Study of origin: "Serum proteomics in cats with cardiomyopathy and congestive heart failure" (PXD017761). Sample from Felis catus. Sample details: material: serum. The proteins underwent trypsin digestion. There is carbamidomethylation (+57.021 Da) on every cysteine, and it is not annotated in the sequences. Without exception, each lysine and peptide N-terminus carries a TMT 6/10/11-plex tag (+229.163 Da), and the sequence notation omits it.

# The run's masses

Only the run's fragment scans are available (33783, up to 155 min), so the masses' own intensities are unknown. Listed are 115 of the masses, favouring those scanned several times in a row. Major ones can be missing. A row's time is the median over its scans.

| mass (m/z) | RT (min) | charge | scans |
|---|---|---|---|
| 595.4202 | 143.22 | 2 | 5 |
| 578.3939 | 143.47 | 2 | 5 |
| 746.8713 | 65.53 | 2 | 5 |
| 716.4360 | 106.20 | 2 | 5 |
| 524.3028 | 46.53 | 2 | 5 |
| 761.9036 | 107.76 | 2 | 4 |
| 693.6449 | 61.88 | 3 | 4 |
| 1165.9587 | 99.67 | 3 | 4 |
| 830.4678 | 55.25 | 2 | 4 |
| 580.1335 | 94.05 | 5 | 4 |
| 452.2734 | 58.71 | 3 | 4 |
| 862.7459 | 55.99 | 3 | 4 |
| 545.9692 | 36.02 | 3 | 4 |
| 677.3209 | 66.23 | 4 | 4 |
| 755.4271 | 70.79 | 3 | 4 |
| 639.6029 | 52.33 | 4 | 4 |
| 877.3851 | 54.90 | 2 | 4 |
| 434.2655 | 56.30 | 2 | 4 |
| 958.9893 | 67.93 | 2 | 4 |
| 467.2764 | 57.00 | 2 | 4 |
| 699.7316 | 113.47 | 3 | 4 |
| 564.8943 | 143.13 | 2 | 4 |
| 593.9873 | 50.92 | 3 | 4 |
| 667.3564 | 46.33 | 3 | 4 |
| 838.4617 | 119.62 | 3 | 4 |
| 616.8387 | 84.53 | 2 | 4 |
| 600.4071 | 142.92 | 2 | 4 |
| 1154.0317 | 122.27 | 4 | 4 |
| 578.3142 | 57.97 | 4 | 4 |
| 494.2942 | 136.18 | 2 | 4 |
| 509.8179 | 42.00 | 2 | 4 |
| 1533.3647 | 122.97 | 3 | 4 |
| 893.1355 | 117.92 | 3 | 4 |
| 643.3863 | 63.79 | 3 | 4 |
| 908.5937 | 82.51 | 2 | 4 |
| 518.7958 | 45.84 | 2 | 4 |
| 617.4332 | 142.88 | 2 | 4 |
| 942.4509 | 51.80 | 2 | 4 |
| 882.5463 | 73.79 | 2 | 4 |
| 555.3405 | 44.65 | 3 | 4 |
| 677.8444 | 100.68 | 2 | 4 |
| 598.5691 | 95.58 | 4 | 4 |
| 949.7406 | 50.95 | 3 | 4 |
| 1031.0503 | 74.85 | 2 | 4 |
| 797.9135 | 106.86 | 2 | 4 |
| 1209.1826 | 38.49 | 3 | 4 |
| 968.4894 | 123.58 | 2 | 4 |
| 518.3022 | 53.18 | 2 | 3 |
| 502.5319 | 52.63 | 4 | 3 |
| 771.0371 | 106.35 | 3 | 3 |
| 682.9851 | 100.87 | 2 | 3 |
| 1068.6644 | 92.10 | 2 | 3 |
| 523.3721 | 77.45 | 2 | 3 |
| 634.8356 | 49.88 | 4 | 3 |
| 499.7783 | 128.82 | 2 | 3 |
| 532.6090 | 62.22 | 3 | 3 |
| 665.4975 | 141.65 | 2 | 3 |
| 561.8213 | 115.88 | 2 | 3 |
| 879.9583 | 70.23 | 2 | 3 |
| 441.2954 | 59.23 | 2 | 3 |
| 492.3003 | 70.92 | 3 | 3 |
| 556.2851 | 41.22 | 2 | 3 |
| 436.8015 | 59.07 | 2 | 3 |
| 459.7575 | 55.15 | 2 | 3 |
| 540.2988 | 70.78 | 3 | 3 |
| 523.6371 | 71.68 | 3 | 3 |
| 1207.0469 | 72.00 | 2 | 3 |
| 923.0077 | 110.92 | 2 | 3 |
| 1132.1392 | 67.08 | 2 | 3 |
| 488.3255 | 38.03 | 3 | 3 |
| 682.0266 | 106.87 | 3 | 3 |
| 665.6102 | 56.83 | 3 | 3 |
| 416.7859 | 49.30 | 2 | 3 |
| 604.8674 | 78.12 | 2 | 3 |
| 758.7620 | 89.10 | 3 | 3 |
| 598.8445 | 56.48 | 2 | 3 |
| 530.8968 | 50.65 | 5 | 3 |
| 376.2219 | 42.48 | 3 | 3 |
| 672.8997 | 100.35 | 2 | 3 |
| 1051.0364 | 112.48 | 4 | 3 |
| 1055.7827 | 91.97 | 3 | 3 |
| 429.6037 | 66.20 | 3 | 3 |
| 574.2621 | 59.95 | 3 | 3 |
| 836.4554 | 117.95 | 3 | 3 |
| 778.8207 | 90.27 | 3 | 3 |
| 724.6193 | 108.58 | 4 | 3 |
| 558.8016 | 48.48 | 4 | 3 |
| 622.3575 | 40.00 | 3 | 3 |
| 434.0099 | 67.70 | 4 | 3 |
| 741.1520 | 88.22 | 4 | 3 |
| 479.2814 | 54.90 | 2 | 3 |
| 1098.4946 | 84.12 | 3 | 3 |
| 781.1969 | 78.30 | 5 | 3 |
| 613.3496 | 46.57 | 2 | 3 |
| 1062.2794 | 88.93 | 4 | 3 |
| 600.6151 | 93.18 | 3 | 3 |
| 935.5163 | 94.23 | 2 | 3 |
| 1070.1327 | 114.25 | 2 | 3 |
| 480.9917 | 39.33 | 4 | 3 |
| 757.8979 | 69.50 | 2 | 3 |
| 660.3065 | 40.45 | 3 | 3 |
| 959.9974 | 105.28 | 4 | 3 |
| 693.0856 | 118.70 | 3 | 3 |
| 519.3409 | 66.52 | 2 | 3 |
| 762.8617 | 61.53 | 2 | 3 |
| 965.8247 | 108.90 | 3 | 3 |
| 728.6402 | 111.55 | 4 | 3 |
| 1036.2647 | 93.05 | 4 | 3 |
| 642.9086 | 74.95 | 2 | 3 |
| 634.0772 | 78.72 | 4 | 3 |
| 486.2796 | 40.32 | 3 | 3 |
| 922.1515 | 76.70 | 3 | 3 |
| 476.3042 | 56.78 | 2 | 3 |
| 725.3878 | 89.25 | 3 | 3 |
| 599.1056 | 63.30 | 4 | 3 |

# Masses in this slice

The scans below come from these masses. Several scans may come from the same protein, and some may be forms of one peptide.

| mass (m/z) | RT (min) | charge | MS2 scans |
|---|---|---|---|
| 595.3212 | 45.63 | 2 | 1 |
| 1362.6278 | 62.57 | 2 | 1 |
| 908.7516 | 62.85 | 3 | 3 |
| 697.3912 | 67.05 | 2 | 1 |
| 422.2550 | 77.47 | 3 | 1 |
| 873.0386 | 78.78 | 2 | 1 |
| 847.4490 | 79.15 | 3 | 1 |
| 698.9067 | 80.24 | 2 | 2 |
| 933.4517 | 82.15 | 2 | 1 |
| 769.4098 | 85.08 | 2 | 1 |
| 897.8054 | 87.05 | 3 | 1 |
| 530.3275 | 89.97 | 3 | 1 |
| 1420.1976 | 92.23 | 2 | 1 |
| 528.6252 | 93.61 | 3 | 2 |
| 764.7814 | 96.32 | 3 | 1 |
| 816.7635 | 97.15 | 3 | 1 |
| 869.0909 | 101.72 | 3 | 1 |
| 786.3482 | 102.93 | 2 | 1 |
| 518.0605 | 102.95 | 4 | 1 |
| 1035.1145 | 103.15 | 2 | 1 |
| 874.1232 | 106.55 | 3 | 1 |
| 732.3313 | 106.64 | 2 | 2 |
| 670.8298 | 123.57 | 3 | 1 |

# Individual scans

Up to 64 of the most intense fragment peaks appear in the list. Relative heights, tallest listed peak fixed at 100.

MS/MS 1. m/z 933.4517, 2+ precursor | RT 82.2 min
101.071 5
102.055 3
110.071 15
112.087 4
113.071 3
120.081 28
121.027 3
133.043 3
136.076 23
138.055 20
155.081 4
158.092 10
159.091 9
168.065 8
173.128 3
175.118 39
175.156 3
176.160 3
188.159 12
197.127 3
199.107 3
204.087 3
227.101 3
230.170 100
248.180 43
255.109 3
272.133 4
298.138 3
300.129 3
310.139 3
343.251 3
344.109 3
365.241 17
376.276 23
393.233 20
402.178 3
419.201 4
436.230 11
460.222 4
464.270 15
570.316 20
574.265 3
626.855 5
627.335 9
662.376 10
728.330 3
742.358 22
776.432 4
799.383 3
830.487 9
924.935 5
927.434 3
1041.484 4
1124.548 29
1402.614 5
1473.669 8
Candidates:
1. YAYDGQNFIEFNR - 99%
From: Ig-like domain-containing protein (AZGP1, A0ABI7WDX1)
Identified fragments:
101.071 5 imm(Q)
102.055 3 imm(E)
110.071 15 ?
112.087 4 imm(R-NH3)
113.071 3 ?
120.081 28 imm(F)
121.027 3 ?
133.043 3 ?
136.076 23 imm(Y)
138.055 20 ?
155.081 4 ?
158.092 10 y1-NH3+
159.091 9 ?
168.065 8 ?
173.128 3 ?
175.118 39 y1+
175.156 3 ?
176.160 3 ?
188.159 12 ?
197.127 3 ?
199.107 3 ?
204.087 3 ?
227.101 3 ?
230.170 100 whole tag
248.180 43 ?
255.109 3 ?
272.133 4 y2-NH3+
298.138 3 ?
300.129 3 GQN internal
310.139 3 ?
343.251 3 ?
344.109 3 ?
365.241 17 a1+
376.276 23 ?
393.233 20 b1+
402.178 3 ?
419.201 4 y3-NH3+
436.230 11 y3+
460.222 4 ?
464.270 15 b2+
570.316 20 ?
574.265 3 ?
626.855 5 ?
627.335 9 b3+
662.376 10 ?
728.330 3 y12-H2O++
742.358 22 b4+
776.432 4 ?
799.383 3 b5+
830.487 9 ?
924.935 5 p-NH3++
927.434 3 b6+
1041.484 4 b7+
1124.548 29 y9+
1402.614 5 ?
1473.669 8 y12+

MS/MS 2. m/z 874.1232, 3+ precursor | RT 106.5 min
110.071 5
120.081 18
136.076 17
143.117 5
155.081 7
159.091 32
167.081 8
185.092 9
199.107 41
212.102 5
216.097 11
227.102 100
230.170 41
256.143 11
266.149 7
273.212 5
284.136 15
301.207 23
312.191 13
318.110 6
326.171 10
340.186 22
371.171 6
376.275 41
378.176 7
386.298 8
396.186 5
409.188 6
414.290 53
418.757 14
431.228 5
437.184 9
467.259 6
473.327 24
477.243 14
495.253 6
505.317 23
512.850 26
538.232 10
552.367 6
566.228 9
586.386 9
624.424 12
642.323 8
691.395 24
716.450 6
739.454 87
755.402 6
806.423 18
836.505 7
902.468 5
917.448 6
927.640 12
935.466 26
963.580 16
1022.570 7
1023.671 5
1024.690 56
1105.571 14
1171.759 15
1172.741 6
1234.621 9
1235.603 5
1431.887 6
Candidates:
1. AIPLDPWSQM[Oxidation]EGIEDWEK with an M+2 precursor - 85%
From: Ig-like domain-containing protein (AZGP1, A0ABI7WDX1)
Identified fragments:
110.071 5 ?
120.081 18 ?
136.076 17 ?
143.117 5 ?
155.081 7 ?
159.091 32 imm(W)
167.081 8 ?
185.092 9 ?
199.107 41 ?
212.102 5 ?
216.097 11 ?
227.102 100 ?
230.170 41 whole tag
256.143 11 ?
266.149 7 ?
273.212 5 a1+
284.136 15 ?
301.207 23 b1+
312.191 13 ?
318.110 6 ?
326.171 10 PLD internal
340.186 22 ?
371.171 6 PWS internal
376.275 41 y1+
378.176 7 ?
386.298 8 a2+
396.186 5 ?
409.188 6 ?
414.290 53 b2+
418.757 14 ?
431.228 5 ?
437.184 9 ?
467.259 6 ?
473.327 24 ?
477.243 14 ?
495.253 6 ?
505.317 23 y2+
512.850 26 ?
538.232 10 ?
552.367 6 ?
566.228 9 ?
586.386 9 ?
624.424 12 b4+
642.323 8 ?
691.395 24 y3+
716.450 6 ?
739.454 87 b5+
755.402 6 ?
806.423 18 y4+
836.505 7 b6+
902.468 5 ?
917.448 6 y5-H2O+
927.640 12 ?
935.466 26 y5+
963.580 16 ?
1022.570 7 ?
1023.671 5 ?
1024.690 56 ?
1105.571 14 y7+
1171.759 15 ?
1172.741 6 ?
1234.621 9 y8+
1235.603 5 ?
1431.887 6 ?

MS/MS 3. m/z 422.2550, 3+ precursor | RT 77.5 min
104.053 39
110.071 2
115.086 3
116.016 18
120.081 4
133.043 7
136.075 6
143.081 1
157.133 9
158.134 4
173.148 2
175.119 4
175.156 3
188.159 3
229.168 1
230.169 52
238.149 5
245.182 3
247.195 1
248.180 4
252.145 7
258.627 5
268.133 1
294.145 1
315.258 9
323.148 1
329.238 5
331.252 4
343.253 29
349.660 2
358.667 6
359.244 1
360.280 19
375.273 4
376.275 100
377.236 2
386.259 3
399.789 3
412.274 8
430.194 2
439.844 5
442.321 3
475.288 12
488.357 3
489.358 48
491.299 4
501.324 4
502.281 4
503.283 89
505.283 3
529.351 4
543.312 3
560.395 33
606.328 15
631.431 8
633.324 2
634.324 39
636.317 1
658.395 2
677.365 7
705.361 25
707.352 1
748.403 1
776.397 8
Candidates:
1. LCMAALK - 99%
From: Vitamin D-binding protein (GC, A0ABI7XRM3)
Identified fragments:
104.053 39 imm(M)
110.071 2 ?
115.086 3 AA-CO internal
116.016 18 ?
120.081 4 ?
133.043 7 imm(C(cam))
136.075 6 ?
143.081 1 AA internal
157.133 9 ?
158.134 4 ?
173.148 2 ?
175.119 4 ?
175.156 3 ?
188.159 3 ?
229.168 1 ?
230.169 52 whole tag
238.149 5 ?
245.182 3 y2++
247.195 1 ?
248.180 4 ?
252.145 7 ?
258.627 5 ?
268.133 1 ?
294.145 1 ?
315.258 9 a1+
323.148 1 ?
329.238 5 ?
331.252 4 ?
343.253 29 b1+
349.660 2 ?
358.667 6 ?
359.244 1 ?
360.280 19 ?
375.273 4 ?
376.275 100 y1+
377.236 2 ?
386.259 3 ?
399.789 3 ?
412.274 8 ?
430.194 2 ?
439.844 5 ?
442.321 3 ?
475.288 12 a2+
488.357 3 ?
489.358 48 y2+
491.299 4 ?
501.324 4 ?
502.281 4 ?
503.283 89 b2+
505.283 3 ?
529.351 4 ?
543.312 3 ?
560.395 33 y3+
606.328 15 a3+
631.431 8 y4+
633.324 2 ?
634.324 39 b3+
636.317 1 ?
658.395 2 ?
677.365 7 a4+
705.361 25 b4+
707.352 1 ?
748.403 1 a5+
776.397 8 b5+

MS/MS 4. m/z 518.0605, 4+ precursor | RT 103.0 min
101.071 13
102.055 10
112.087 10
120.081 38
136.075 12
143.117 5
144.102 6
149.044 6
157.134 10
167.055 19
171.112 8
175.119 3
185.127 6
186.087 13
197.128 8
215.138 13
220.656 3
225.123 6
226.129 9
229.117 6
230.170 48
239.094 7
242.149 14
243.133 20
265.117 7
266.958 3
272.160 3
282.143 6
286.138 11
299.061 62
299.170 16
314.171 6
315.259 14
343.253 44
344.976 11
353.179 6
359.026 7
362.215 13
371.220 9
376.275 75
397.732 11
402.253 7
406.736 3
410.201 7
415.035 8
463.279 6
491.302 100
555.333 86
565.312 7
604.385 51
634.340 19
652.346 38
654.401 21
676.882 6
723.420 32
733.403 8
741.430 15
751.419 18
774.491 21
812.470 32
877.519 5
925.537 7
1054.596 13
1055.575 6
Candidates:
1. LPDVSALELQGLIDK - 99%
From: Vitamin D-binding protein (GC, A0ABI7XRM3)
Identified fragments:
101.071 13 imm(Q)
102.055 10 imm(E)
112.087 10 ?
120.081 38 ?
136.075 12 ?
143.117 5 GL-CO internal
144.102 6 ?
149.044 6 ?
157.134 10 AL-CO internal
167.055 19 ?
171.112 8 GL internal
175.119 3 ?
185.127 6 AL internal
186.087 13 QG internal
197.128 8 ?
215.138 13 LE-CO internal
220.656 3 ?
225.123 6 LE-H2O internal
226.129 9 ?
229.117 6 ID internal
230.170 48 whole tag
239.094 7 ?
242.149 14 LQ internal
243.133 20 LE internal
265.117 7 ?
266.958 3 ?
272.160 3 SAL internal
282.143 6 ?
286.138 11 ?
299.061 62 ?
299.170 16 LQG internal
314.171 6 ALE internal
315.259 14 a1+
343.253 44 b1+
344.976 11 ?
353.179 6 ?
359.026 7 ?
362.215 13 ?
371.220 9 ?
376.275 75 y1+
397.732 11 ?
402.253 7 ?
406.736 3 ?
410.201 7 ?
415.035 8 ?
463.279 6 ?
491.302 100 y2+
555.333 86 b3+
565.312 7 ?
604.385 51 y3+
634.340 19 ?
652.346 38 ?
654.401 21 b4+
676.882 6 ?
723.420 32 b5-H2O+
733.403 8 ?
741.430 15 b5+
751.419 18 ?
774.491 21 y5+
812.470 32 b6+
877.519 5 ?
925.537 7 ?
1054.596 13 b8+
1055.575 6 ?

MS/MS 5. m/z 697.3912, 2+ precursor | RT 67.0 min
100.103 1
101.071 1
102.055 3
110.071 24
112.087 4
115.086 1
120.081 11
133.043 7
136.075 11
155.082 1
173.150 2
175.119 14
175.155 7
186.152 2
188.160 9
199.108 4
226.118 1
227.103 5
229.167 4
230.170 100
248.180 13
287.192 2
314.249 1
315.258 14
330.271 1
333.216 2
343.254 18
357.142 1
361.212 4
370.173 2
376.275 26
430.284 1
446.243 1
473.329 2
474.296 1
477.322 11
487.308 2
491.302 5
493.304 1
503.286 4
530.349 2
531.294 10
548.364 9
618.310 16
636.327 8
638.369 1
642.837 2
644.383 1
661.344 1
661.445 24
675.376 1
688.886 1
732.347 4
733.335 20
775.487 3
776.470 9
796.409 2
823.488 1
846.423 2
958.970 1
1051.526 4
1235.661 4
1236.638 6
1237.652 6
Candidates:
1. ICDN[Deamidated]LATK - 99%
From: Vitamin D-binding protein (GC, A0ABI7XRM3)
Identified fragments:
100.103 1 ?
101.071 1 ?
102.055 3 ?
110.071 24 ?
112.087 4 ?
115.086 1 ?
120.081 11 ?
133.043 7 imm(C(cam))
136.075 11 ?
155.082 1 ?
173.150 2 ?
175.119 14 ?
175.155 7 ?
186.152 2 ?
188.160 9 ?
199.108 4 ?
226.118 1 ?
227.103 5 ?
229.167 4 ?
230.170 100 whole tag
248.180 13 ?
287.192 2 ?
314.249 1 ?
315.258 14 a1+
330.271 1 ?
333.216 2 ?
343.254 18 b1+
357.142 1 ?
361.212 4 ?
370.173 2 ?
376.275 26 y1+
430.284 1 ?
446.243 1 ?
473.329 2 ?
474.296 1 ?
477.322 11 y2+
487.308 2 ?
491.302 5 ?
493.304 1 ?
503.286 4 b2+
530.349 2 y3-H2O+
531.294 10 ?
548.364 9 y3+
618.310 16 b3+
636.327 8 ?
638.369 1 ?
642.837 2 ?
644.383 1 ?
661.344 1 ?
661.445 24 y4+
675.376 1 ?
688.886 1 ?
732.347 4 ?
733.335 20 b4+
775.487 3 ?
776.470 9 y5+
796.409 2 ?
823.488 1 ?
846.423 2 b5+
958.970 1 ?
1051.526 4 y7+
1235.661 4 ?
1236.638 6 ?
1237.652 6 ?

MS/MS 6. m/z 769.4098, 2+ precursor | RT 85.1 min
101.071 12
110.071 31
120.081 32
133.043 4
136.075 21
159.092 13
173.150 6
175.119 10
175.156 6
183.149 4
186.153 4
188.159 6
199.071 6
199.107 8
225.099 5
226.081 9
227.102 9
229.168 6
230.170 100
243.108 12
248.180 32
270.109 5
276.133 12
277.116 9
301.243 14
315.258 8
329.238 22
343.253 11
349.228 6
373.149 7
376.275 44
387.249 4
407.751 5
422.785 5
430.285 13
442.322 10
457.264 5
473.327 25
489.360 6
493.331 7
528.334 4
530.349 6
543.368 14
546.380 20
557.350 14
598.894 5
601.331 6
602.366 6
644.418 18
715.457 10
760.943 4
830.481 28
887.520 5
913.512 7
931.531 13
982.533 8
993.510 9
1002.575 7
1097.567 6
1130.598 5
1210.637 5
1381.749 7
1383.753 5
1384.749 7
Candidates:
1. ISITADTAQNQF - 90%
From: IgH variable region (A0A291NGZ3)
Identified fragments:
101.071 12 imm(Q)
110.071 31 ?
120.081 32 imm(F)
133.043 4 ?
136.075 21 ?
159.092 13 ?
173.150 6 ?
175.119 10 ?
175.156 6 ?
183.149 4 ?
186.153 4 ?
188.159 6 ?
199.071 6 ?
199.107 8 ?
225.099 5 ?
226.081 9 ?
227.102 9 ?
229.168 6 ?
230.170 100 whole tag
243.108 12 ?
248.180 32 ?
270.109 5 ?
276.133 12 y2-H2O+
277.116 9 y2-NH3+
301.243 14 ?
315.258 8 a1+
329.238 22 ?
343.253 11 b1+
349.228 6 ?
373.149 7 ?
376.275 44 ?
387.249 4 ?
407.751 5 ?
422.785 5 ?
430.285 13 b2+
442.322 10 ?
457.264 5 ?
473.327 25 ?
489.360 6 ?
493.331 7 ?
528.334 4 ?
530.349 6 ?
543.368 14 b3+
546.380 20 ?
557.350 14 ?
598.894 5 ?
601.331 6 ?
602.366 6 ?
644.418 18 b4+
715.457 10 b5+
760.943 4 ?
830.481 28 b6+
887.520 5 ?
913.512 7 b7-H2O+
931.531 13 b7+
982.533 8 ?
993.510 9 ?
1002.575 7 b8+
1097.567 6 ?
1130.598 5 ?
1210.637 5 ?
1381.749 7 ?
1383.753 5 ?
1384.749 7 ?

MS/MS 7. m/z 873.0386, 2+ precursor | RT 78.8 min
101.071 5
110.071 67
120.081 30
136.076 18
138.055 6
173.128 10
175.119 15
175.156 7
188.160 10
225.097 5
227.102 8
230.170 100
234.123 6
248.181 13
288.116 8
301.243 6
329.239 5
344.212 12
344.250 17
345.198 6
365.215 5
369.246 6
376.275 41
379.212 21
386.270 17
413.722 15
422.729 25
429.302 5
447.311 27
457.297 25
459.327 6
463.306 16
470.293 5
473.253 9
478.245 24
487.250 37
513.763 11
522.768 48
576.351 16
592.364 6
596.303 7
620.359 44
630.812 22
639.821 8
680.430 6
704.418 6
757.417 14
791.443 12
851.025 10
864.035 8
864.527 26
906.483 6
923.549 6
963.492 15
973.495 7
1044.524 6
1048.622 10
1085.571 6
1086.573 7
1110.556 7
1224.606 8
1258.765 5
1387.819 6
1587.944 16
Candidates:
1. RTPLPEVFLSK - 99%
From: Vitamin D-binding protein (GC, A0ABI7XRM3)
Identified fragments:
101.071 5 ?
110.071 67 ?
120.081 30 imm(F)
136.076 18 ?
138.055 6 ?
173.128 10 ?
175.119 15 ?
175.156 7 ?
188.160 10 ?
225.097 5 ?
227.102 8 ?
230.170 100 whole tag
234.123 6 ?
248.181 13 ?
288.116 8 ?
301.243 6 ?
329.239 5 ?
344.212 12 ?
344.250 17 ?
345.198 6 ?
365.215 5 ?
369.246 6 ?
376.275 41 y1+
379.212 21 ?
386.270 17 b1+
413.722 15 ?
422.729 25 ?
429.302 5 ?
447.311 27 ?
457.297 25 ?
459.327 6 a2+
463.306 16 y2+
470.293 5 b2-NH3+
473.253 9 ?
478.245 24 ?
487.250 37 ?
513.763 11 ?
522.768 48 ?
576.351 16 ?
592.364 6 ?
596.303 7 ?
620.359 44 ?
630.812 22 ?
639.821 8 ?
680.430 6 b4-NH3+
704.418 6 ?
757.417 14 ?
791.443 12 ?
851.025 10 ?
864.035 8 p-H2O++
864.527 26 p-NH3++
906.483 6 ?
923.549 6 b6+
963.492 15 ?
973.495 7 ?
1044.524 6 ?
1048.622 10 y7+
1085.571 6 ?
1086.573 7 ?
1110.556 7 ?
1224.606 8 ?
1258.765 5 y9+
1387.819 6 ?
1587.944 16 ?
Likely interfering peptide: NLYHSEAFSINFGDSQEAK, 3+, precursor 872.44. Ions: 447.311 = y2+ | 457.297 = b2+ | 576.351 = y3+ | 620.359 = b3+ | 757.417 = b4+ | 791.443 = y5+ | 963.492 = y7+ | 973.495 = b6+ | 1044.524 = b7+ | 1110.556 = y8+ | 1224.606 = y9+

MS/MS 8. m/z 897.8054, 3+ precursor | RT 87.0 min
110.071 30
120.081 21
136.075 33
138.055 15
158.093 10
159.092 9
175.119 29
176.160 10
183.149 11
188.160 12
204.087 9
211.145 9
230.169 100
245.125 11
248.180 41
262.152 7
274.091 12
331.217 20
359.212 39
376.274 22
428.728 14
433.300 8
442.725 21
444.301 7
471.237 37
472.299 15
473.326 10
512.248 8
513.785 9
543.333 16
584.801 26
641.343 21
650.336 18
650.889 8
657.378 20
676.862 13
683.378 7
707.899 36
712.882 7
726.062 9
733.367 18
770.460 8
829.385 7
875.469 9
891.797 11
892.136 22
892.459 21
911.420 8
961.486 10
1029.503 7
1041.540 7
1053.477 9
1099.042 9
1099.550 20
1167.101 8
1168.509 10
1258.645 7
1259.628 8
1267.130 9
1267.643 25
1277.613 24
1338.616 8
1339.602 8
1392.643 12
Candidates:
1. ELANLGKDDFTSLSMVSYSR - 99%
From: Vitamin D-binding protein (GC, A0ABI7XRM3)
Identified fragments:
110.071 30 ?
120.081 21 imm(F)
136.075 33 imm(Y)
138.055 15 ?
158.093 10 y1-NH3+
159.092 9 ?
175.119 29 y1+
176.160 10 ?
183.149 11 ?
188.160 12 ?
204.087 9 ?
211.145 9 ?
230.169 100 whole tag
245.125 11 y2-NH3+
248.180 41 ?
262.152 7 y2+
274.091 12 ?
331.217 20 a1+
359.212 39 b1+
376.274 22 ?
428.728 14 ?
433.300 8 ?
442.725 21 ?
444.301 7 a2+
471.237 37 ?
472.299 15 b2+
473.326 10 ?
512.248 8 y4+
513.785 9 ?
543.333 16 b3+
584.801 26 ?
641.343 21 ?
650.336 18 ?
650.889 8 ?
657.378 20 b4+
676.862 13 ?
683.378 7 ?
707.899 36 b9++
712.882 7 ?
726.062 9 ?
733.367 18 ?
770.460 8 b5+
829.385 7 y7+
875.469 9 b12++
891.797 11 p-H2O+++
892.136 22 p-NH3+++
892.459 21 ?
911.420 8 ?
961.486 10 y15++
1029.503 7 y9+
1041.540 7 ?
1053.477 9 ?
1099.042 9 ?
1099.550 20 ?
1167.101 8 y19++
1168.509 10 ?
1258.645 7 ?
1259.628 8 ?
1267.130 9 ?
1267.643 25 ?
1277.613 24 y11+
1338.616 8 ?
1339.602 8 ?
1392.643 12 y12+

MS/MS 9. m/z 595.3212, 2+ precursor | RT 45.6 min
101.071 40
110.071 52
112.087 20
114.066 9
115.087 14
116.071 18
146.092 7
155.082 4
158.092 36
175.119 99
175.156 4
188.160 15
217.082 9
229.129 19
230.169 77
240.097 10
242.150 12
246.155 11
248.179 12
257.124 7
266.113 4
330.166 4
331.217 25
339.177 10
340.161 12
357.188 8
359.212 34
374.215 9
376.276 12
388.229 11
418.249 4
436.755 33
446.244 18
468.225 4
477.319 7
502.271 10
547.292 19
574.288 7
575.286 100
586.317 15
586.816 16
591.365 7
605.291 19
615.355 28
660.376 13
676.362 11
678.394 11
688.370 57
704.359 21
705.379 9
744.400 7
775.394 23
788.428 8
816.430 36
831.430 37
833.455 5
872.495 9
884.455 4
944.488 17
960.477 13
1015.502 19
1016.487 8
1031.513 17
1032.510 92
Candidates:
1. ESELQQAR - 99%
From: Ig-like domain-containing protein (AZGP1, A0ABI7WDX1)
Identified fragments:
101.071 40 imm(Q)
110.071 52 ?
112.087 20 imm(R-NH3)
114.066 9 ?
115.087 14 ?
116.071 18 ?
146.092 7 ?
155.082 4 ?
158.092 36 y1-NH3+
175.119 99 y1+
175.156 4 ?
188.160 15 ?
217.082 9 SE internal
229.129 19 y2-NH3+
230.169 77 whole tag
240.097 10 ?
242.150 12 LQ internal
246.155 11 y2+
248.179 12 ?
257.124 7 QQ internal
266.113 4 ?
330.166 4 SEL internal
331.217 25 a1+
339.177 10 ?
340.161 12 ?
357.188 8 y3-NH3+
359.212 34 b1+
374.215 9 y3+
376.276 12 ?
388.229 11 ?
418.249 4 a2+
436.755 33 ?
446.244 18 b2+
468.225 4 ?
477.319 7 ?
502.271 10 y4+
547.292 19 a3+
574.288 7 ?
575.286 100 b3+
586.317 15 p-H2O++
586.816 16 p-H2O++ 13C
591.365 7 ?
605.291 19 ?
615.355 28 y5+
660.376 13 a4+
676.362 11 ?
678.394 11 ?
688.370 57 b4+
704.359 21 ?
705.379 9 ?
744.400 7 y6+
775.394 23 ?
788.428 8 a5+
816.430 36 b5+
831.430 37 y7+
833.455 5 ?
872.495 9 ?
884.455 4 ?
944.488 17 b6+
960.477 13 ?
1015.502 19 ?
1016.487 8 ?
1031.513 17 ?
1032.510 92 ?

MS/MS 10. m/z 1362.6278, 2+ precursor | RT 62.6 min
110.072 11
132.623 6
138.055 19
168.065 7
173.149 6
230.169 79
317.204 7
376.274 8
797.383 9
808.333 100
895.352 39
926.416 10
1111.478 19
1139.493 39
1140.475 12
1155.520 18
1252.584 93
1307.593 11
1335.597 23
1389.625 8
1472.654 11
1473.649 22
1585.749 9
Candidates:
1. SCESDSPFPVHPGTAECCTK - 99%
From: Vitamin D-binding protein (GC, A0ABI7XRM3)
Identified fragments:
110.072 11 imm(H)
132.623 6 ?
138.055 19 ?
168.065 7 ?
173.149 6 ?
230.169 79 whole tag
317.204 7 b1+
376.274 8 y1+
797.383 9 y4+
808.333 100 b5+
895.352 39 b6+
926.416 10 y5+
1111.478 19 a8+
1139.493 39 b8+
1140.475 12 ?
1155.520 18 y8+
1252.584 93 y9+
1307.593 11 ?
1335.597 23 b10+
1389.625 8 y10+
1472.654 11 b11+
1473.649 22 ?
1585.749 9 y12+

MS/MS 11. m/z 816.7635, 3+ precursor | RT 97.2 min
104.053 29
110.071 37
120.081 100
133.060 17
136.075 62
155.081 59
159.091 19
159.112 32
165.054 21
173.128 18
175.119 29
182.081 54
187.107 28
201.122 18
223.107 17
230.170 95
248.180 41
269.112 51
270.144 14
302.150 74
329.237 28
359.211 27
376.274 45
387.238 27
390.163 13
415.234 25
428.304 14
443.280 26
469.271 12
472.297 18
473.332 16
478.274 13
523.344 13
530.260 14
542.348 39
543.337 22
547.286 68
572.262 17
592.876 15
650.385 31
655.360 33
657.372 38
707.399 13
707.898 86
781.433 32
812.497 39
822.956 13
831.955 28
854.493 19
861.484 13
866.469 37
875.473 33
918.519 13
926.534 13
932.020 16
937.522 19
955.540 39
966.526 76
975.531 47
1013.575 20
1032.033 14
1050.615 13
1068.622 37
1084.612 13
Against scan 8, the neutral mass is about 243.13 Da lighter. Shared peaks include that scan's b1+, b2+, b3+, b4+, b9++ and b12++.
Candidates:
1. ELANLGKDDFTSLSMVSY - 99%
From: Vitamin D-binding protein (GC, A0ABI7XRM3)
Identified fragments:
104.053 29 imm(M)
110.071 37 ?
120.081 100 imm(F)
133.060 17 ?
136.075 62 imm(Y)
155.081 59 ?
159.091 19 ?
159.112 32 VS-CO internal
165.054 21 ?
173.128 18 SL-CO internal
175.119 29 ?
182.081 54 y1+
187.107 28 VS internal
201.122 18 SL internal
223.107 17 ?
230.170 95 whole tag
248.180 41 ?
269.112 51 y2+
270.144 14 ?
302.150 74 ?
329.237 28 ?
359.211 27 b1+
376.274 45 ?
387.238 27 ?
390.163 13 ?
415.234 25 ?
428.304 14 ?
443.280 26 ?
469.271 12 ?
472.297 18 b2+
473.332 16 ?
478.274 13 ?
523.344 13 ?
530.260 14 ?
542.348 39 ?
543.337 22 b3+
547.286 68 ?
572.262 17 ?
592.876 15 b7++
650.385 31 b8++
655.360 33 ?
657.372 38 b4+
707.399 13 ?
707.898 86 b9++
781.433 32 b10++
812.497 39 ?
822.956 13 b11-H2O++
831.955 28 b11++
854.493 19 ?
861.484 13 ?
866.469 37 b12-H2O++
875.473 33 b12++
918.519 13 ?
926.534 13 ?
932.020 16 b13++
937.522 19 ?
955.540 39 ?
966.526 76 b14-H2O++
975.531 47 b14++
1013.575 20 ?
1032.033 14 ?
1050.615 13 ?
1068.622 37 ?
1084.612 13 ?

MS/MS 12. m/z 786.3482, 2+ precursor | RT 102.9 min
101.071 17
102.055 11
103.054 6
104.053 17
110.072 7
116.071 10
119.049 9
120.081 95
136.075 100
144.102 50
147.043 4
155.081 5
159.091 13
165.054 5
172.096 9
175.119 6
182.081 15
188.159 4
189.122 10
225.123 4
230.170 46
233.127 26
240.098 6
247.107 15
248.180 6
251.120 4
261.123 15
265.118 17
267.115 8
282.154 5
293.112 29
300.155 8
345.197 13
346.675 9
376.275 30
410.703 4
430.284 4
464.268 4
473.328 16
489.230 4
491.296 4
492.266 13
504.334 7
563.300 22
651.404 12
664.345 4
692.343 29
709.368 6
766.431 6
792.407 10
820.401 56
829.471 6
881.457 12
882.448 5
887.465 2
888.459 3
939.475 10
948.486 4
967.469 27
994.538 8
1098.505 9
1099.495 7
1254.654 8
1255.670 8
Candidates:
1. DFAEQFMYEY - 99%
From: Vitamin D-binding protein (GC, A0ABI7XRM3)
Identified fragments:
101.071 17 imm(Q)
102.055 11 imm(E)
103.054 6 ?
104.053 17 imm(M)
110.072 7 ?
116.071 10 ?
119.049 9 ?
120.081 95 imm(F)
136.075 100 imm(Y)
144.102 50 ?
147.043 4 ?
155.081 5 ?
159.091 13 ?
165.054 5 ?
172.096 9 ?
175.119 6 ?
182.081 15 y1+
188.159 4 ?
189.122 10 ?
225.123 4 ?
230.170 46 whole tag
233.127 26 ?
240.098 6 ?
247.107 15 ?
248.180 6 ?
251.120 4 ?
261.123 15 ?
265.118 17 ?
267.115 8 ?
282.154 5 ?
293.112 29 y2-H2O+
300.155 8 ?
345.197 13 b1+
346.675 9 ?
376.275 30 ?
410.703 4 ?
430.284 4 ?
464.268 4 a2+
473.328 16 ?
489.230 4 ?
491.296 4 ?
492.266 13 b2+
504.334 7 ?
563.300 22 b3+
651.404 12 ?
664.345 4 a4+
692.343 29 b4+
709.368 6 ?
766.431 6 ?
792.407 10 a5+
820.401 56 b5+
829.471 6 ?
881.457 12 ?
882.448 5 ?
887.465 2 ?
888.459 3 ?
939.475 10 a6+
948.486 4 ?
967.469 27 b6+
994.538 8 ?
1098.505 9 b7+
1099.495 7 ?
1254.654 8 ?
1255.670 8 ?

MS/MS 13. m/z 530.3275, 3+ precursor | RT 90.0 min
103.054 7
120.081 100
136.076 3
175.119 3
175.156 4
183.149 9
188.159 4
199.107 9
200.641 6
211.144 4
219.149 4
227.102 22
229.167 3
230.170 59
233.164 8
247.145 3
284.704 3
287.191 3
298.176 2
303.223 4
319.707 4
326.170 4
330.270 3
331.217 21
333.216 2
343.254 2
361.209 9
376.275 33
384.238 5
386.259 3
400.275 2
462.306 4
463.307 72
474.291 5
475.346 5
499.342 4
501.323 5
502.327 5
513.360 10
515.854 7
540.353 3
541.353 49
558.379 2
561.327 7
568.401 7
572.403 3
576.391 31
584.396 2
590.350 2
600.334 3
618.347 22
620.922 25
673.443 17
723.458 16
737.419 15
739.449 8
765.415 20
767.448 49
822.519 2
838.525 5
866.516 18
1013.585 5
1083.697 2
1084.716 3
Against scan 7, this peptide measures about 156.10 Da lighter. The peaks in common include that scan's y1+ and y2+. Shifted by that mass: scan 7's b6+ to 767.448 (b5+ here).
Candidates:
1. TPLPEVFLSK - 99%
From: Vitamin D-binding protein (GC, A0ABI7XRM3)
Identified fragments:
103.054 7 ?
120.081 100 imm(F)
136.076 3 ?
175.119 3 ?
175.156 4 ?
183.149 9 PL-CO internal
188.159 4 ?
199.107 9 PE-CO internal
200.641 6 ?
211.144 4 PL internal
219.149 4 VF-CO internal
227.102 22 PE internal
229.167 3 ?
230.170 59 whole tag
233.164 8 ?
247.145 3 VF internal
284.704 3 ?
287.191 3 ?
298.176 2 ?
303.223 4 a1+
319.707 4 ?
326.170 4 PEV internal
330.270 3 ?
331.217 21 b1+
333.216 2 ?
343.254 2 ?
361.209 9 ?
376.275 33 y1+
384.238 5 ?
386.259 3 ?
400.275 2 a2+
462.306 4 ?
463.307 72 y2+
474.291 5 ?
475.346 5 ?
499.342 4 ?
501.323 5 ?
502.327 5 ?
513.360 10 a3+
515.854 7 ?
540.353 3 ?
541.353 49 b3+
558.379 2 y3-H2O+
561.327 7 ?
568.401 7 ?
572.403 3 ?
576.391 31 y3+
584.396 2 ?
590.350 2 ?
600.334 3 ?
618.347 22 ?
620.922 25 ?
673.443 17 ?
723.458 16 y4+
737.419 15 ?
739.449 8 a5+
765.415 20 ?
767.448 49 b5+
822.519 2 y5+
838.525 5 a6+
866.516 18 b6+
1013.585 5 b7+
1083.697 2 ?
1084.716 3 ?
Likely interfering peptide: MLSGFIPLKPTVK, 4+, precursor 530.34. Ions: 474.291 = b2+ | 475.346 = y2+ | 561.327 = b3+ | 618.347 = b4+ | 673.443 = y4+ | 765.415 = b5+

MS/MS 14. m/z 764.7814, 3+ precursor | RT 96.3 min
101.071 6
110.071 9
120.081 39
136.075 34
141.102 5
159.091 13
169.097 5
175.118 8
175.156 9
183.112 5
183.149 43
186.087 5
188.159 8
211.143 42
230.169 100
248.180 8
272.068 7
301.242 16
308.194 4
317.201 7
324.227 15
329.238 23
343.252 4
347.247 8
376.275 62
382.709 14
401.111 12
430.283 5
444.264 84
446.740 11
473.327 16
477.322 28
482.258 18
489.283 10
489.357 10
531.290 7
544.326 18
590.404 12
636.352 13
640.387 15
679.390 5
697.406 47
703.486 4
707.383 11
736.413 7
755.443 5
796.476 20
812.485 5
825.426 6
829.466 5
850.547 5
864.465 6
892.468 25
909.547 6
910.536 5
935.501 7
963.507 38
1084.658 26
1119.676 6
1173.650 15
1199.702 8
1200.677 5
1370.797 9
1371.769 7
Candidates:
1. SINYGQAPLPLLVGYTK - 99%
From: Vitamin D-binding protein (GC, A0ABI7XRM3)
Identified fragments:
101.071 6 imm(Q)
110.071 9 ?
120.081 39 ?
136.075 34 imm(Y)
141.102 5 ?
159.091 13 ?
169.097 5 ?
175.118 8 ?
175.156 9 ?
183.112 5 ?
183.149 43 ?
186.087 5 ?
188.159 8 ?
211.143 42 ?
230.169 100 whole tag
248.180 8 ?
272.068 7 ?
301.242 16 ?
308.194 4 PLP internal
317.201 7 b1+
324.227 15 LPL internal
329.238 23 ?
343.252 4 ?
347.247 8 ?
376.275 62 y1+
382.709 14 ?
401.111 12 ?
430.283 5 b2+
444.264 84 ?
446.740 11 ?
473.327 16 ?
477.322 28 y2+
482.258 18 ?
489.283 10 ?
489.357 10 ?
531.290 7 ?
544.326 18 b3+
590.404 12 ?
636.352 13 ?
640.387 15 y3+
679.390 5 y4-H2O+
697.406 47 y4+
703.486 4 ?
707.383 11 b4+
736.413 7 ?
755.443 5 ?
796.476 20 y5+
812.485 5 ?
825.426 6 ?
829.466 5 ?
850.547 5 ?
864.465 6 ?
892.468 25 b6+
909.547 6 y6+
910.536 5 ?
935.501 7 ?
963.507 38 b7+
1084.658 26 ?
1119.676 6 y8+
1173.650 15 b9+
1199.702 8 ?
1200.677 5 ?
1370.797 9 ?
1371.769 7 ?

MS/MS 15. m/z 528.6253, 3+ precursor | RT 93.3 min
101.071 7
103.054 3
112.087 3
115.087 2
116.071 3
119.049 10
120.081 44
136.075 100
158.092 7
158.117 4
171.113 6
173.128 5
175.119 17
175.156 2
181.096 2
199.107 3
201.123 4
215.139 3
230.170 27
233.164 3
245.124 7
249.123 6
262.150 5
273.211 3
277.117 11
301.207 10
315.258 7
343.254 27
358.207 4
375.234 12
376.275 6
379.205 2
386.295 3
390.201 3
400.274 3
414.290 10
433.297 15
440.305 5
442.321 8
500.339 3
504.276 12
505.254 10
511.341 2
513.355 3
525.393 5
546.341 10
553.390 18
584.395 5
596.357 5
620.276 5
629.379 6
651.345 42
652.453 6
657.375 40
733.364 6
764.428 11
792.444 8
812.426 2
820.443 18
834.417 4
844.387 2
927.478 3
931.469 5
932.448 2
Candidates:
1. AIDQYIFELSR - 99%
From: Vitamin D-binding protein (GC, A0ABI7XRM3)
Identified fragments:
101.071 7 imm(Q)
103.054 3 ?
112.087 3 imm(R-NH3)
115.087 2 ?
116.071 3 ?
119.049 10 ?
120.081 44 imm(F)
136.075 100 imm(Y)
158.092 7 y1-NH3+
158.117 4 ?
171.113 6 ?
173.128 5 LS-CO internal
175.119 17 y1+
175.156 2 ?
181.096 2 ?
199.107 3 ?
201.123 4 LS internal
215.139 3 ?
230.170 27 whole tag
233.164 3 ?
245.124 7 y2-NH3+
249.123 6 FE-CO internal
262.150 5 y2+
273.211 3 a1+
277.117 11 FE internal
301.207 10 b1+
315.258 7 ?
343.254 27 ?
358.207 4 y3-NH3+
375.234 12 y3+
376.275 6 ?
379.205 2 ?
386.295 3 a2+
390.201 3 IFE internal
400.274 3 ?
414.290 10 b2+
433.297 15 ?
440.305 5 ?
442.321 8 ?
500.339 3 ?
504.276 12 y4+
505.254 10 ?
511.341 2 ?
513.355 3 ?
525.393 5 ?
546.341 10 ?
553.390 18 ?
584.395 5 ?
596.357 5 ?
620.276 5 ?
629.379 6 a4+
651.345 42 y5+
652.453 6 ?
657.375 40 b4+
733.364 6 ?
764.428 11 y6+
792.444 8 a5+
812.426 2 ?
820.443 18 b5+
834.417 4 ?
844.387 2 ?
927.478 3 ?
931.469 5 ?
932.448 2 ?

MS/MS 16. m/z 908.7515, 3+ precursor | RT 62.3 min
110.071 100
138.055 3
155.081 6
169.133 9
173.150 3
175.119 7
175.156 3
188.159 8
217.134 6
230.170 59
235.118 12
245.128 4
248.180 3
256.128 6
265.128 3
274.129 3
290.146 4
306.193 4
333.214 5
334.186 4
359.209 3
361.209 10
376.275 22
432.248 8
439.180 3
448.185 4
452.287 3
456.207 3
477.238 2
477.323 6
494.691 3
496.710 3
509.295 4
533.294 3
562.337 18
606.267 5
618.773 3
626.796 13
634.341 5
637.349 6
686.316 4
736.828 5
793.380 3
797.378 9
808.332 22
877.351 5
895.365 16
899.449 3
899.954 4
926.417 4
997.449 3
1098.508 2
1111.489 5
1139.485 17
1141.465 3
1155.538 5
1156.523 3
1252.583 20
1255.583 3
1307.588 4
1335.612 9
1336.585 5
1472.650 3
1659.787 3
Same neutral mass as scan 10, at another charge and at about the same time. Recurring here: that scan's b8+, b10+, b11+, y1+, y4+, y5+, y8+ and y9+.
Candidates:
1. SCESDSPFPVHPGTAECCTK - 99%
From: Vitamin D-binding protein (GC, A0ABI7XRM3)
Identified fragments:
110.071 100 imm(H)
138.055 3 ?
155.081 6 PG internal
169.133 9 ?
173.150 3 ?
175.119 7 ?
175.156 3 ?
188.159 8 ?
217.134 6 PF-CO internal
230.170 59 whole tag
235.118 12 HP internal
245.128 4 PF internal
248.180 3 ?
256.128 6 PGT internal
265.128 3 ?
274.129 3 ?
290.146 4 ?
306.193 4 ?
333.214 5 ?
334.186 4 PVH internal
359.209 3 ?
361.209 10 ?
376.275 22 y1+
432.248 8 ?
439.180 3 ?
448.185 4 ?
452.287 3 ?
456.207 3 PGTAE internal
477.238 2 b2+
477.323 6 y2+
494.691 3 ?
496.710 3 ?
509.295 4 ?
533.294 3 ?
562.337 18 ?
606.267 5 b3+
618.773 3 ?
626.796 13 y9++
634.341 5 ?
637.349 6 y3+
686.316 4 y10-H2O++
736.828 5 b11++
793.380 3 y12++
797.378 9 y4+
808.332 22 b5+
877.351 5 b6-H2O+
895.365 16 b6+
899.449 3 ?
899.954 4 ?
926.417 4 y5+
997.449 3 y6+
1098.508 2 y7+
1111.489 5 a8+
1139.485 17 b8+
1141.465 3 ?
1155.538 5 y8+
1156.523 3 ?
1252.583 20 y9+
1255.583 3 ?
1307.588 4 ?
1335.612 9 b10+
1336.585 5 ?
1472.650 3 b11+
1659.787 3 ?

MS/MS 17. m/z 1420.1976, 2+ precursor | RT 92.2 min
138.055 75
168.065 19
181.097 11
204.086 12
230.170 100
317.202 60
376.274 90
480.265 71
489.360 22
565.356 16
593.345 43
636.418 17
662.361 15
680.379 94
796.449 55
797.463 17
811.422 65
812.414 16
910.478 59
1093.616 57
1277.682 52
Candidates:
1. SYLSMVGSCCTSPSPTVCFLK - 99%
From: Vitamin D-binding protein (GC, A0ABI7XRM3)
Identified fragments:
138.055 75 ?
168.065 19 ?
181.097 11 ?
204.086 12 ?
230.170 100 whole tag
317.202 60 b1+
376.274 90 y1+
480.265 71 b2+
489.360 22 y2+
565.356 16 a3+
593.345 43 b3+
636.418 17 y3+
662.361 15 b4-H2O+
680.379 94 b4+
796.449 55 y4+
797.463 17 ?
811.422 65 b5+
812.414 16 ?
910.478 59 b6+
1093.616 57 y7+
1277.682 52 y9+

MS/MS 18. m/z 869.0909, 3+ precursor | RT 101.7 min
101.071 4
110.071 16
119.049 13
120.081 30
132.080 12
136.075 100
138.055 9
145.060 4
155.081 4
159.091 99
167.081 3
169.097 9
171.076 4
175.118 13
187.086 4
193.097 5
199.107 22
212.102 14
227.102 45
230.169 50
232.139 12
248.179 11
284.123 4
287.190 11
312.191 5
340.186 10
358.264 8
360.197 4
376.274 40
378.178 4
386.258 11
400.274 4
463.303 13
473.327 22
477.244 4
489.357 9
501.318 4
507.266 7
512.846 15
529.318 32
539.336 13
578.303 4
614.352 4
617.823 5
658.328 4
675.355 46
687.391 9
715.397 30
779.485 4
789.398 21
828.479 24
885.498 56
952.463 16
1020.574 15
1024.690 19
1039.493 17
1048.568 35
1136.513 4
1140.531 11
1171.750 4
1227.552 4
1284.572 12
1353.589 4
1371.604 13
Candidates:
1. GLEWLGYWSGSTSYNPAFQGR - 99%
From: a variant or close relative of IgH variable region (A0A291NGZ3)
Identified fragments:
101.071 4 imm(Q)
110.071 16 ?
119.049 13 ?
120.081 30 imm(F)
132.080 12 ?
136.075 100 imm(Y)
138.055 9 ?
145.060 4 SG internal
155.081 4 ?
159.091 99 imm(W)
167.081 3 ?
169.097 9 PA internal
171.076 4 ?
175.118 13 y1+
187.086 4 ?
193.097 5 ?
199.107 22 ?
212.102 14 NP internal
227.102 45 ?
230.169 50 whole tag
232.139 12 y2+
248.179 11 ?
284.123 4 ?
287.190 11 b1+
312.191 5 ?
340.186 10 ?
358.264 8 ?
360.197 4 y3+
376.274 40 ?
378.178 4 ?
386.258 11 ?
400.274 4 b2+
463.303 13 ?
473.327 22 ?
477.244 4 ?
489.357 9 ?
501.318 4 a3+
507.266 7 y4+
512.846 15 ?
529.318 32 b3+
539.336 13 ?
578.303 4 y5+
614.352 4 ?
617.823 5 ?
658.328 4 y6-NH3+
675.355 46 y6+
687.391 9 ?
715.397 30 b4+
779.485 4 ?
789.398 21 y7+
828.479 24 b5+
885.498 56 b6+
952.463 16 y8+
1020.574 15 a7+
1024.690 19 ?
1039.493 17 y9+
1048.568 35 b7+
1136.513 4 ?
1140.531 11 y10+
1171.750 4 ?
1227.552 4 ?
1284.572 12 ?
1353.589 4 ?
1371.604 13 ?

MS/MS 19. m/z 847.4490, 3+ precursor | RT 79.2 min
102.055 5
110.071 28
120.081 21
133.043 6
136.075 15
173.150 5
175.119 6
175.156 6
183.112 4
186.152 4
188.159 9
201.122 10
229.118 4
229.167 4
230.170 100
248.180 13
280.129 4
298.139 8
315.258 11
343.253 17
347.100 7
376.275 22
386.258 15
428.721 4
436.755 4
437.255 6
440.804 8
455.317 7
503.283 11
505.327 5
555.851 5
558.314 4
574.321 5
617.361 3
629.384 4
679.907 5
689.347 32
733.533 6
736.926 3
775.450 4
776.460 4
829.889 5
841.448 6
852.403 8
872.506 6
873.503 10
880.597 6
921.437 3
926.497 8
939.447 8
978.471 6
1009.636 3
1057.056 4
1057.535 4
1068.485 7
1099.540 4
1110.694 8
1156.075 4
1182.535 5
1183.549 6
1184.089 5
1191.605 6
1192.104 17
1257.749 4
Candidates:
1. LCADYSENTFTEFKK - 99%
From: Vitamin D-binding protein (GC, A0ABI7XRM3)
Identified fragments:
102.055 5 imm(E)
110.071 28 ?
120.081 21 imm(F)
133.043 6 imm(C(cam))
136.075 15 imm(Y)
173.150 5 ?
175.119 6 ?
175.156 6 ?
183.112 4 ?
186.152 4 ?
188.159 9 ?
201.122 10 ?
229.118 4 ?
229.167 4 ?
230.170 100 whole tag
248.180 13 ?
280.129 4 ?
298.139 8 ?
315.258 11 a1+
343.253 17 b1+
347.100 7 CAD internal
376.275 22 y1+
386.258 15 ?
428.721 4 ?
436.755 4 ?
437.255 6 ?
440.804 8 y3++
455.317 7 ?
503.283 11 b2+
505.327 5 y4++
555.851 5 y5++
558.314 4 ?
574.321 5 b3+
617.361 3 ?
629.384 4 y6++
679.907 5 y7++
689.347 32 b4+
733.533 6 y2+
736.926 3 y8++
775.450 4 ?
776.460 4 ?
829.889 5 ?
841.448 6 p-H2O+++
852.403 8 b5+
872.506 6 ?
873.503 10 ?
880.597 6 y3+
921.437 3 b6-H2O+
926.497 8 y11++
939.447 8 b6+
978.471 6 ?
1009.636 3 y4+
1057.056 4 ?
1057.535 4 ?
1068.485 7 b7+
1099.540 4 y14++
1110.694 8 y5+
1156.075 4 ?
1182.535 5 b8+
1183.549 6 b8+ 13C
1184.089 5 ?
1191.605 6 ?
1192.104 17 ?
1257.749 4 y6+

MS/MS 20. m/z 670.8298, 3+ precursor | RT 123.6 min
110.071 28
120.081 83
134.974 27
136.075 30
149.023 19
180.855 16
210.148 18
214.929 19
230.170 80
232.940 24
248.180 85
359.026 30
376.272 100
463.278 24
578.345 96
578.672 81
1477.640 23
Candidates: unidentified

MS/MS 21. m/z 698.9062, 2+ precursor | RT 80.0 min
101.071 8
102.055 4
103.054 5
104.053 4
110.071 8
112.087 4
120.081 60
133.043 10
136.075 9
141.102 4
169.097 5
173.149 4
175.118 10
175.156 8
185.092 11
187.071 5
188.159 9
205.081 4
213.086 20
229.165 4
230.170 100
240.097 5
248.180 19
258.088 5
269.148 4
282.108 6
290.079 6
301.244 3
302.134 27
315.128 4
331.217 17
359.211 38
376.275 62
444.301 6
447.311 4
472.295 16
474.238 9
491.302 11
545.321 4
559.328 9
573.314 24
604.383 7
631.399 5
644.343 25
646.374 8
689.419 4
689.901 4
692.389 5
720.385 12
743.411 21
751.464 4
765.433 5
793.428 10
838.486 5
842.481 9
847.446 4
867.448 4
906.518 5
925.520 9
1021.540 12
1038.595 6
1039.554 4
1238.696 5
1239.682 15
Candidates:
1. ELSSFIDK - 99%
From: Vitamin D-binding protein (GC, A0ABI7XRM3)
Identified fragments:
101.071 8 ?
102.055 4 imm(E)
103.054 5 ?
104.053 4 ?
110.071 8 ?
112.087 4 ?
120.081 60 imm(F)
133.043 10 ?
136.075 9 ?
141.102 4 ?
169.097 5 ?
173.149 4 ?
175.118 10 ?
175.156 8 ?
185.092 11 ?
187.071 5 ?
188.159 9 ?
205.081 4 ?
213.086 20 ?
229.165 4 ?
230.170 100 whole tag
240.097 5 ?
248.180 19 ?
258.088 5 ?
269.148 4 ?
282.108 6 ?
290.079 6 ?
301.244 3 ?
302.134 27 ?
315.128 4 ?
331.217 17 a1+
359.211 38 b1+
376.275 62 y1+
444.301 6 a2+
447.311 4 ?
472.295 16 b2+
474.238 9 ?
491.302 11 y2+
545.321 4 ?
559.328 9 b3+
573.314 24 ?
604.383 7 y3+
631.399 5 ?
644.343 25 ?
646.374 8 ?
689.419 4 ?
689.901 4 p-H2O++
692.389 5 ?
720.385 12 ?
743.411 21 ?
751.464 4 ?
765.433 5 a5+
793.428 10 b5+
838.486 5 y5+
842.481 9 ?
847.446 4 ?
867.448 4 ?
906.518 5 b6+
925.520 9 y6+
1021.540 12 b7+
1038.595 6 y7+
1039.554 4 ?
1238.696 5 ?
1239.682 15 ?

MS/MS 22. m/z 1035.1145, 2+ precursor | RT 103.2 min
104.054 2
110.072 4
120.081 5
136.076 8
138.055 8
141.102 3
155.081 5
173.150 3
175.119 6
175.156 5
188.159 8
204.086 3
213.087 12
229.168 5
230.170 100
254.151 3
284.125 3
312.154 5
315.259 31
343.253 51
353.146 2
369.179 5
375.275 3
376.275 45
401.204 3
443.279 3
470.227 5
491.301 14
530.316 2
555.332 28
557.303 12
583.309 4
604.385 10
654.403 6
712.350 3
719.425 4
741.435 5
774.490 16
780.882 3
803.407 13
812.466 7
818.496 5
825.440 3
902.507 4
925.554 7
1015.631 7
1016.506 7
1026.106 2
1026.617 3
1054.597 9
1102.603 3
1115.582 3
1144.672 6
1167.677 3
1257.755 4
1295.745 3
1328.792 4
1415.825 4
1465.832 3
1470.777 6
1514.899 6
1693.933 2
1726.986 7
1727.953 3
Same neutral mass as scan 4, in a different charge state and at about the same time. Recurring here: scan 4's b4+, b5+, b6+, b8+, y1+, y2+, y3+ and y5+.
Candidates:
1. LPDVSALELQGLIDK - 99%
From: Vitamin D-binding protein (GC, A0ABI7XRM3)
Identified fragments:
104.054 2 ?
110.072 4 ?
120.081 5 ?
136.076 8 ?
138.055 8 ?
141.102 3 ?
155.081 5 ?
173.150 3 ?
175.119 6 ?
175.156 5 ?
188.159 8 ?
204.086 3 ?
213.087 12 PD internal
229.168 5 ?
230.170 100 whole tag
254.151 3 ?
284.125 3 ?
312.154 5 PDV internal
315.259 31 a1+
343.253 51 b1+
353.146 2 ?
369.179 5 ?
375.275 3 ?
376.275 45 y1+
401.204 3 SALE internal
443.279 3 ?
470.227 5 PDVSA internal
491.301 14 y2+
530.316 2 ?
555.332 28 b3+
557.303 12 ?
583.309 4 PDVSAL internal
604.385 10 y3+
654.403 6 b4+
712.350 3 ?
719.425 4 ?
741.435 5 b5+
774.490 16 y5+
780.882 3 ?
803.407 13 ?
812.466 7 b6+
818.496 5 ?
825.440 3 ?
902.507 4 ?
925.554 7 b7+
1015.631 7 y7+
1016.506 7 ?
1026.106 2 p-H2O++
1026.617 3 ?
1054.597 9 b8+
1102.603 3 ?
1115.582 3 ?
1144.672 6 y8+
1167.677 3 b9+
1257.755 4 y9+
1295.745 3 b10+
1328.792 4 y10+
1415.825 4 y11+
1465.832 3 b12+
1470.777 6 ?
1514.899 6 y12+
1693.933 2 b14+
1726.986 7 y14+
1727.953 3 ?

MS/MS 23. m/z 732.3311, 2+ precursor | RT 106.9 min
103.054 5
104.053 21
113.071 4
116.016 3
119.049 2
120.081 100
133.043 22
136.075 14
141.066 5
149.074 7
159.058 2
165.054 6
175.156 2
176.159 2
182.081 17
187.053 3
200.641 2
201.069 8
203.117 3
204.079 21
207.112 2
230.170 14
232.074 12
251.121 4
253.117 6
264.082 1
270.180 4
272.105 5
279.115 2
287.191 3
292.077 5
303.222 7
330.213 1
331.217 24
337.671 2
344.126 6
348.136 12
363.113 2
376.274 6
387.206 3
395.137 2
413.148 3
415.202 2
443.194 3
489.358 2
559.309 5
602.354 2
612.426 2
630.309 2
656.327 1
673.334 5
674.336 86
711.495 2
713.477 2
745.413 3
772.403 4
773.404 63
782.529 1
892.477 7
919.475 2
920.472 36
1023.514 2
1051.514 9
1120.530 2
Candidates:
1. TPMDVFMCAY - 99%
From: Vitamin D-binding protein (GC, A0ABI7XRM3)
Identified fragments:
103.054 5 ?
104.053 21 imm(M)
113.071 4 ?
116.016 3 ?
119.049 2 ?
120.081 100 imm(F)
133.043 22 imm(C(cam))
136.075 14 imm(Y)
141.066 5 ?
149.074 7 ?
159.058 2 ?
165.054 6 ?
175.156 2 ?
176.159 2 ?
182.081 17 y1+
187.053 3 ?
200.641 2 ?
201.069 8 ?
203.117 3 ?
204.079 21 CA-CO internal
207.112 2 ?
230.170 14 whole tag
232.074 12 CA internal
251.121 4 FM-CO internal
253.117 6 y2+
264.082 1 MC-CO internal
270.180 4 ?
272.105 5 ?
279.115 2 FM internal
287.191 3 ?
292.077 5 MC internal
303.222 7 a1+
330.213 1 ?
331.217 24 b1+
337.671 2 ?
344.126 6 PMD internal
348.136 12 ?
363.113 2 MCA internal
376.274 6 ?
387.206 3 ?
395.137 2 y3-H2O+
413.148 3 y3+
415.202 2 ?
443.194 3 PMDV internal
489.358 2 ?
559.309 5 b3+
602.354 2 ?
612.426 2 ?
630.309 2 ?
656.327 1 b4-H2O+
673.334 5 ?
674.336 86 b4+
711.495 2 ?
713.477 2 ?
745.413 3 a5+
772.403 4 ?
773.404 63 b5+
782.529 1 ?
892.477 7 a6+
919.475 2 ?
920.472 36 b6+
1023.514 2 a7+
1051.514 9 b7+
1120.530 2 ?

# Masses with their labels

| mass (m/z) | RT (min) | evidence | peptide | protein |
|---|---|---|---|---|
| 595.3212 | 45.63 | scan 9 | ESELQQAR | AZGP1 |
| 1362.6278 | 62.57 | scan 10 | SCESDSPFPVHPGTAECCTK | Vitamin D-binding protein (A0ABI7XRM3) |
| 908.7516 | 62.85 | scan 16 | SCESDSPFPVHPGTAECCTK | Vitamin D-binding protein (A0ABI7XRM3) |
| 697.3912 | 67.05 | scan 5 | ICDN[Deamidated]LATK | Vitamin D-binding protein (A0ABI7XRM3) |
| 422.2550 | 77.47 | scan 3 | LCMAALK | Vitamin D-binding protein (A0ABI7XRM3) |
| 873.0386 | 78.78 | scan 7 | RTPLPEVFLSK | Vitamin D-binding protein (A0ABI7XRM3) |
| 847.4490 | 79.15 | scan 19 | LCADYSENTFTEFKK | Vitamin D-binding protein (A0ABI7XRM3) |
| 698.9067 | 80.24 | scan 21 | ELSSFIDK | Vitamin D-binding protein (A0ABI7XRM3) |
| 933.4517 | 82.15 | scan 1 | YAYDGQNFIEFNR | AZGP1 |
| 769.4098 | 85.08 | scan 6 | ISITADTAQNQF | IgH variable region (A0A291NGZ3) |
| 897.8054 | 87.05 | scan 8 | ELANLGKDDFTSLSMVSYSR | Vitamin D-binding protein (A0ABI7XRM3) |
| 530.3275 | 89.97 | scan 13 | TPLPEVFLSK | Vitamin D-binding protein (A0ABI7XRM3) |
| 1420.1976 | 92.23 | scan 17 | SYLSMVGSCCTSPSPTVCFLK | Vitamin D-binding protein (A0ABI7XRM3) |
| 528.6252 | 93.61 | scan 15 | AIDQYIFELSR | Vitamin D-binding protein (A0ABI7XRM3) |
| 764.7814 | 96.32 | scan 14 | SINYGQAPLPLLVGYTK | Vitamin D-binding protein (A0ABI7XRM3) |
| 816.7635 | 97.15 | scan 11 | ELANLGKDDFTSLSMVSY | Vitamin D-binding protein (A0ABI7XRM3) |
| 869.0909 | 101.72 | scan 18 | GLEWLGYWSGSTSYNPAFQGR | a variant or close relative of IgH variable region (A0A291NGZ3) |
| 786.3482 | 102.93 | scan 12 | DFAEQFMYEY | Vitamin D-binding protein (A0ABI7XRM3) |
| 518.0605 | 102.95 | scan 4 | LPDVSALELQGLIDK | Vitamin D-binding protein (A0ABI7XRM3) |
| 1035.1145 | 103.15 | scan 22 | LPDVSALELQGLIDK | Vitamin D-binding protein (A0ABI7XRM3) |
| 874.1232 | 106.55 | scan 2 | AIPLDPWSQM[Oxidation]EGIEDWEK with an M+2 precursor | AZGP1 |
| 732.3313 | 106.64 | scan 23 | TPMDVFMCAY | Vitamin D-binding protein (A0ABI7XRM3) |
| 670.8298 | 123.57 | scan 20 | not assigned | - |

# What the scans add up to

- Scans 1, 2 and 9: 3 peptides of Ig-like domain-containing protein (AZGP1, A0ABI7WDX1). These scans cover residues 68-93 and 137-149 of its 296 residues.
- Scans 3, 4, 5, 7, 8, 10, 11, 12, 13, 14, 15, 16, 17, 19, 21, 22 and 23: 15 peptides of Vitamin D-binding protein (GC, A0ABI7XRM3). These scans cover residues 31-50, 95-114, 121-127, 154-201, 285-292, 304-313, 342-363, 395-402, 406-420 and 430-444 of its 474 residues.
- Scans 6 and 18: 2 peptides of IgH variable region (A0A291NGZ3) or of its close relatives.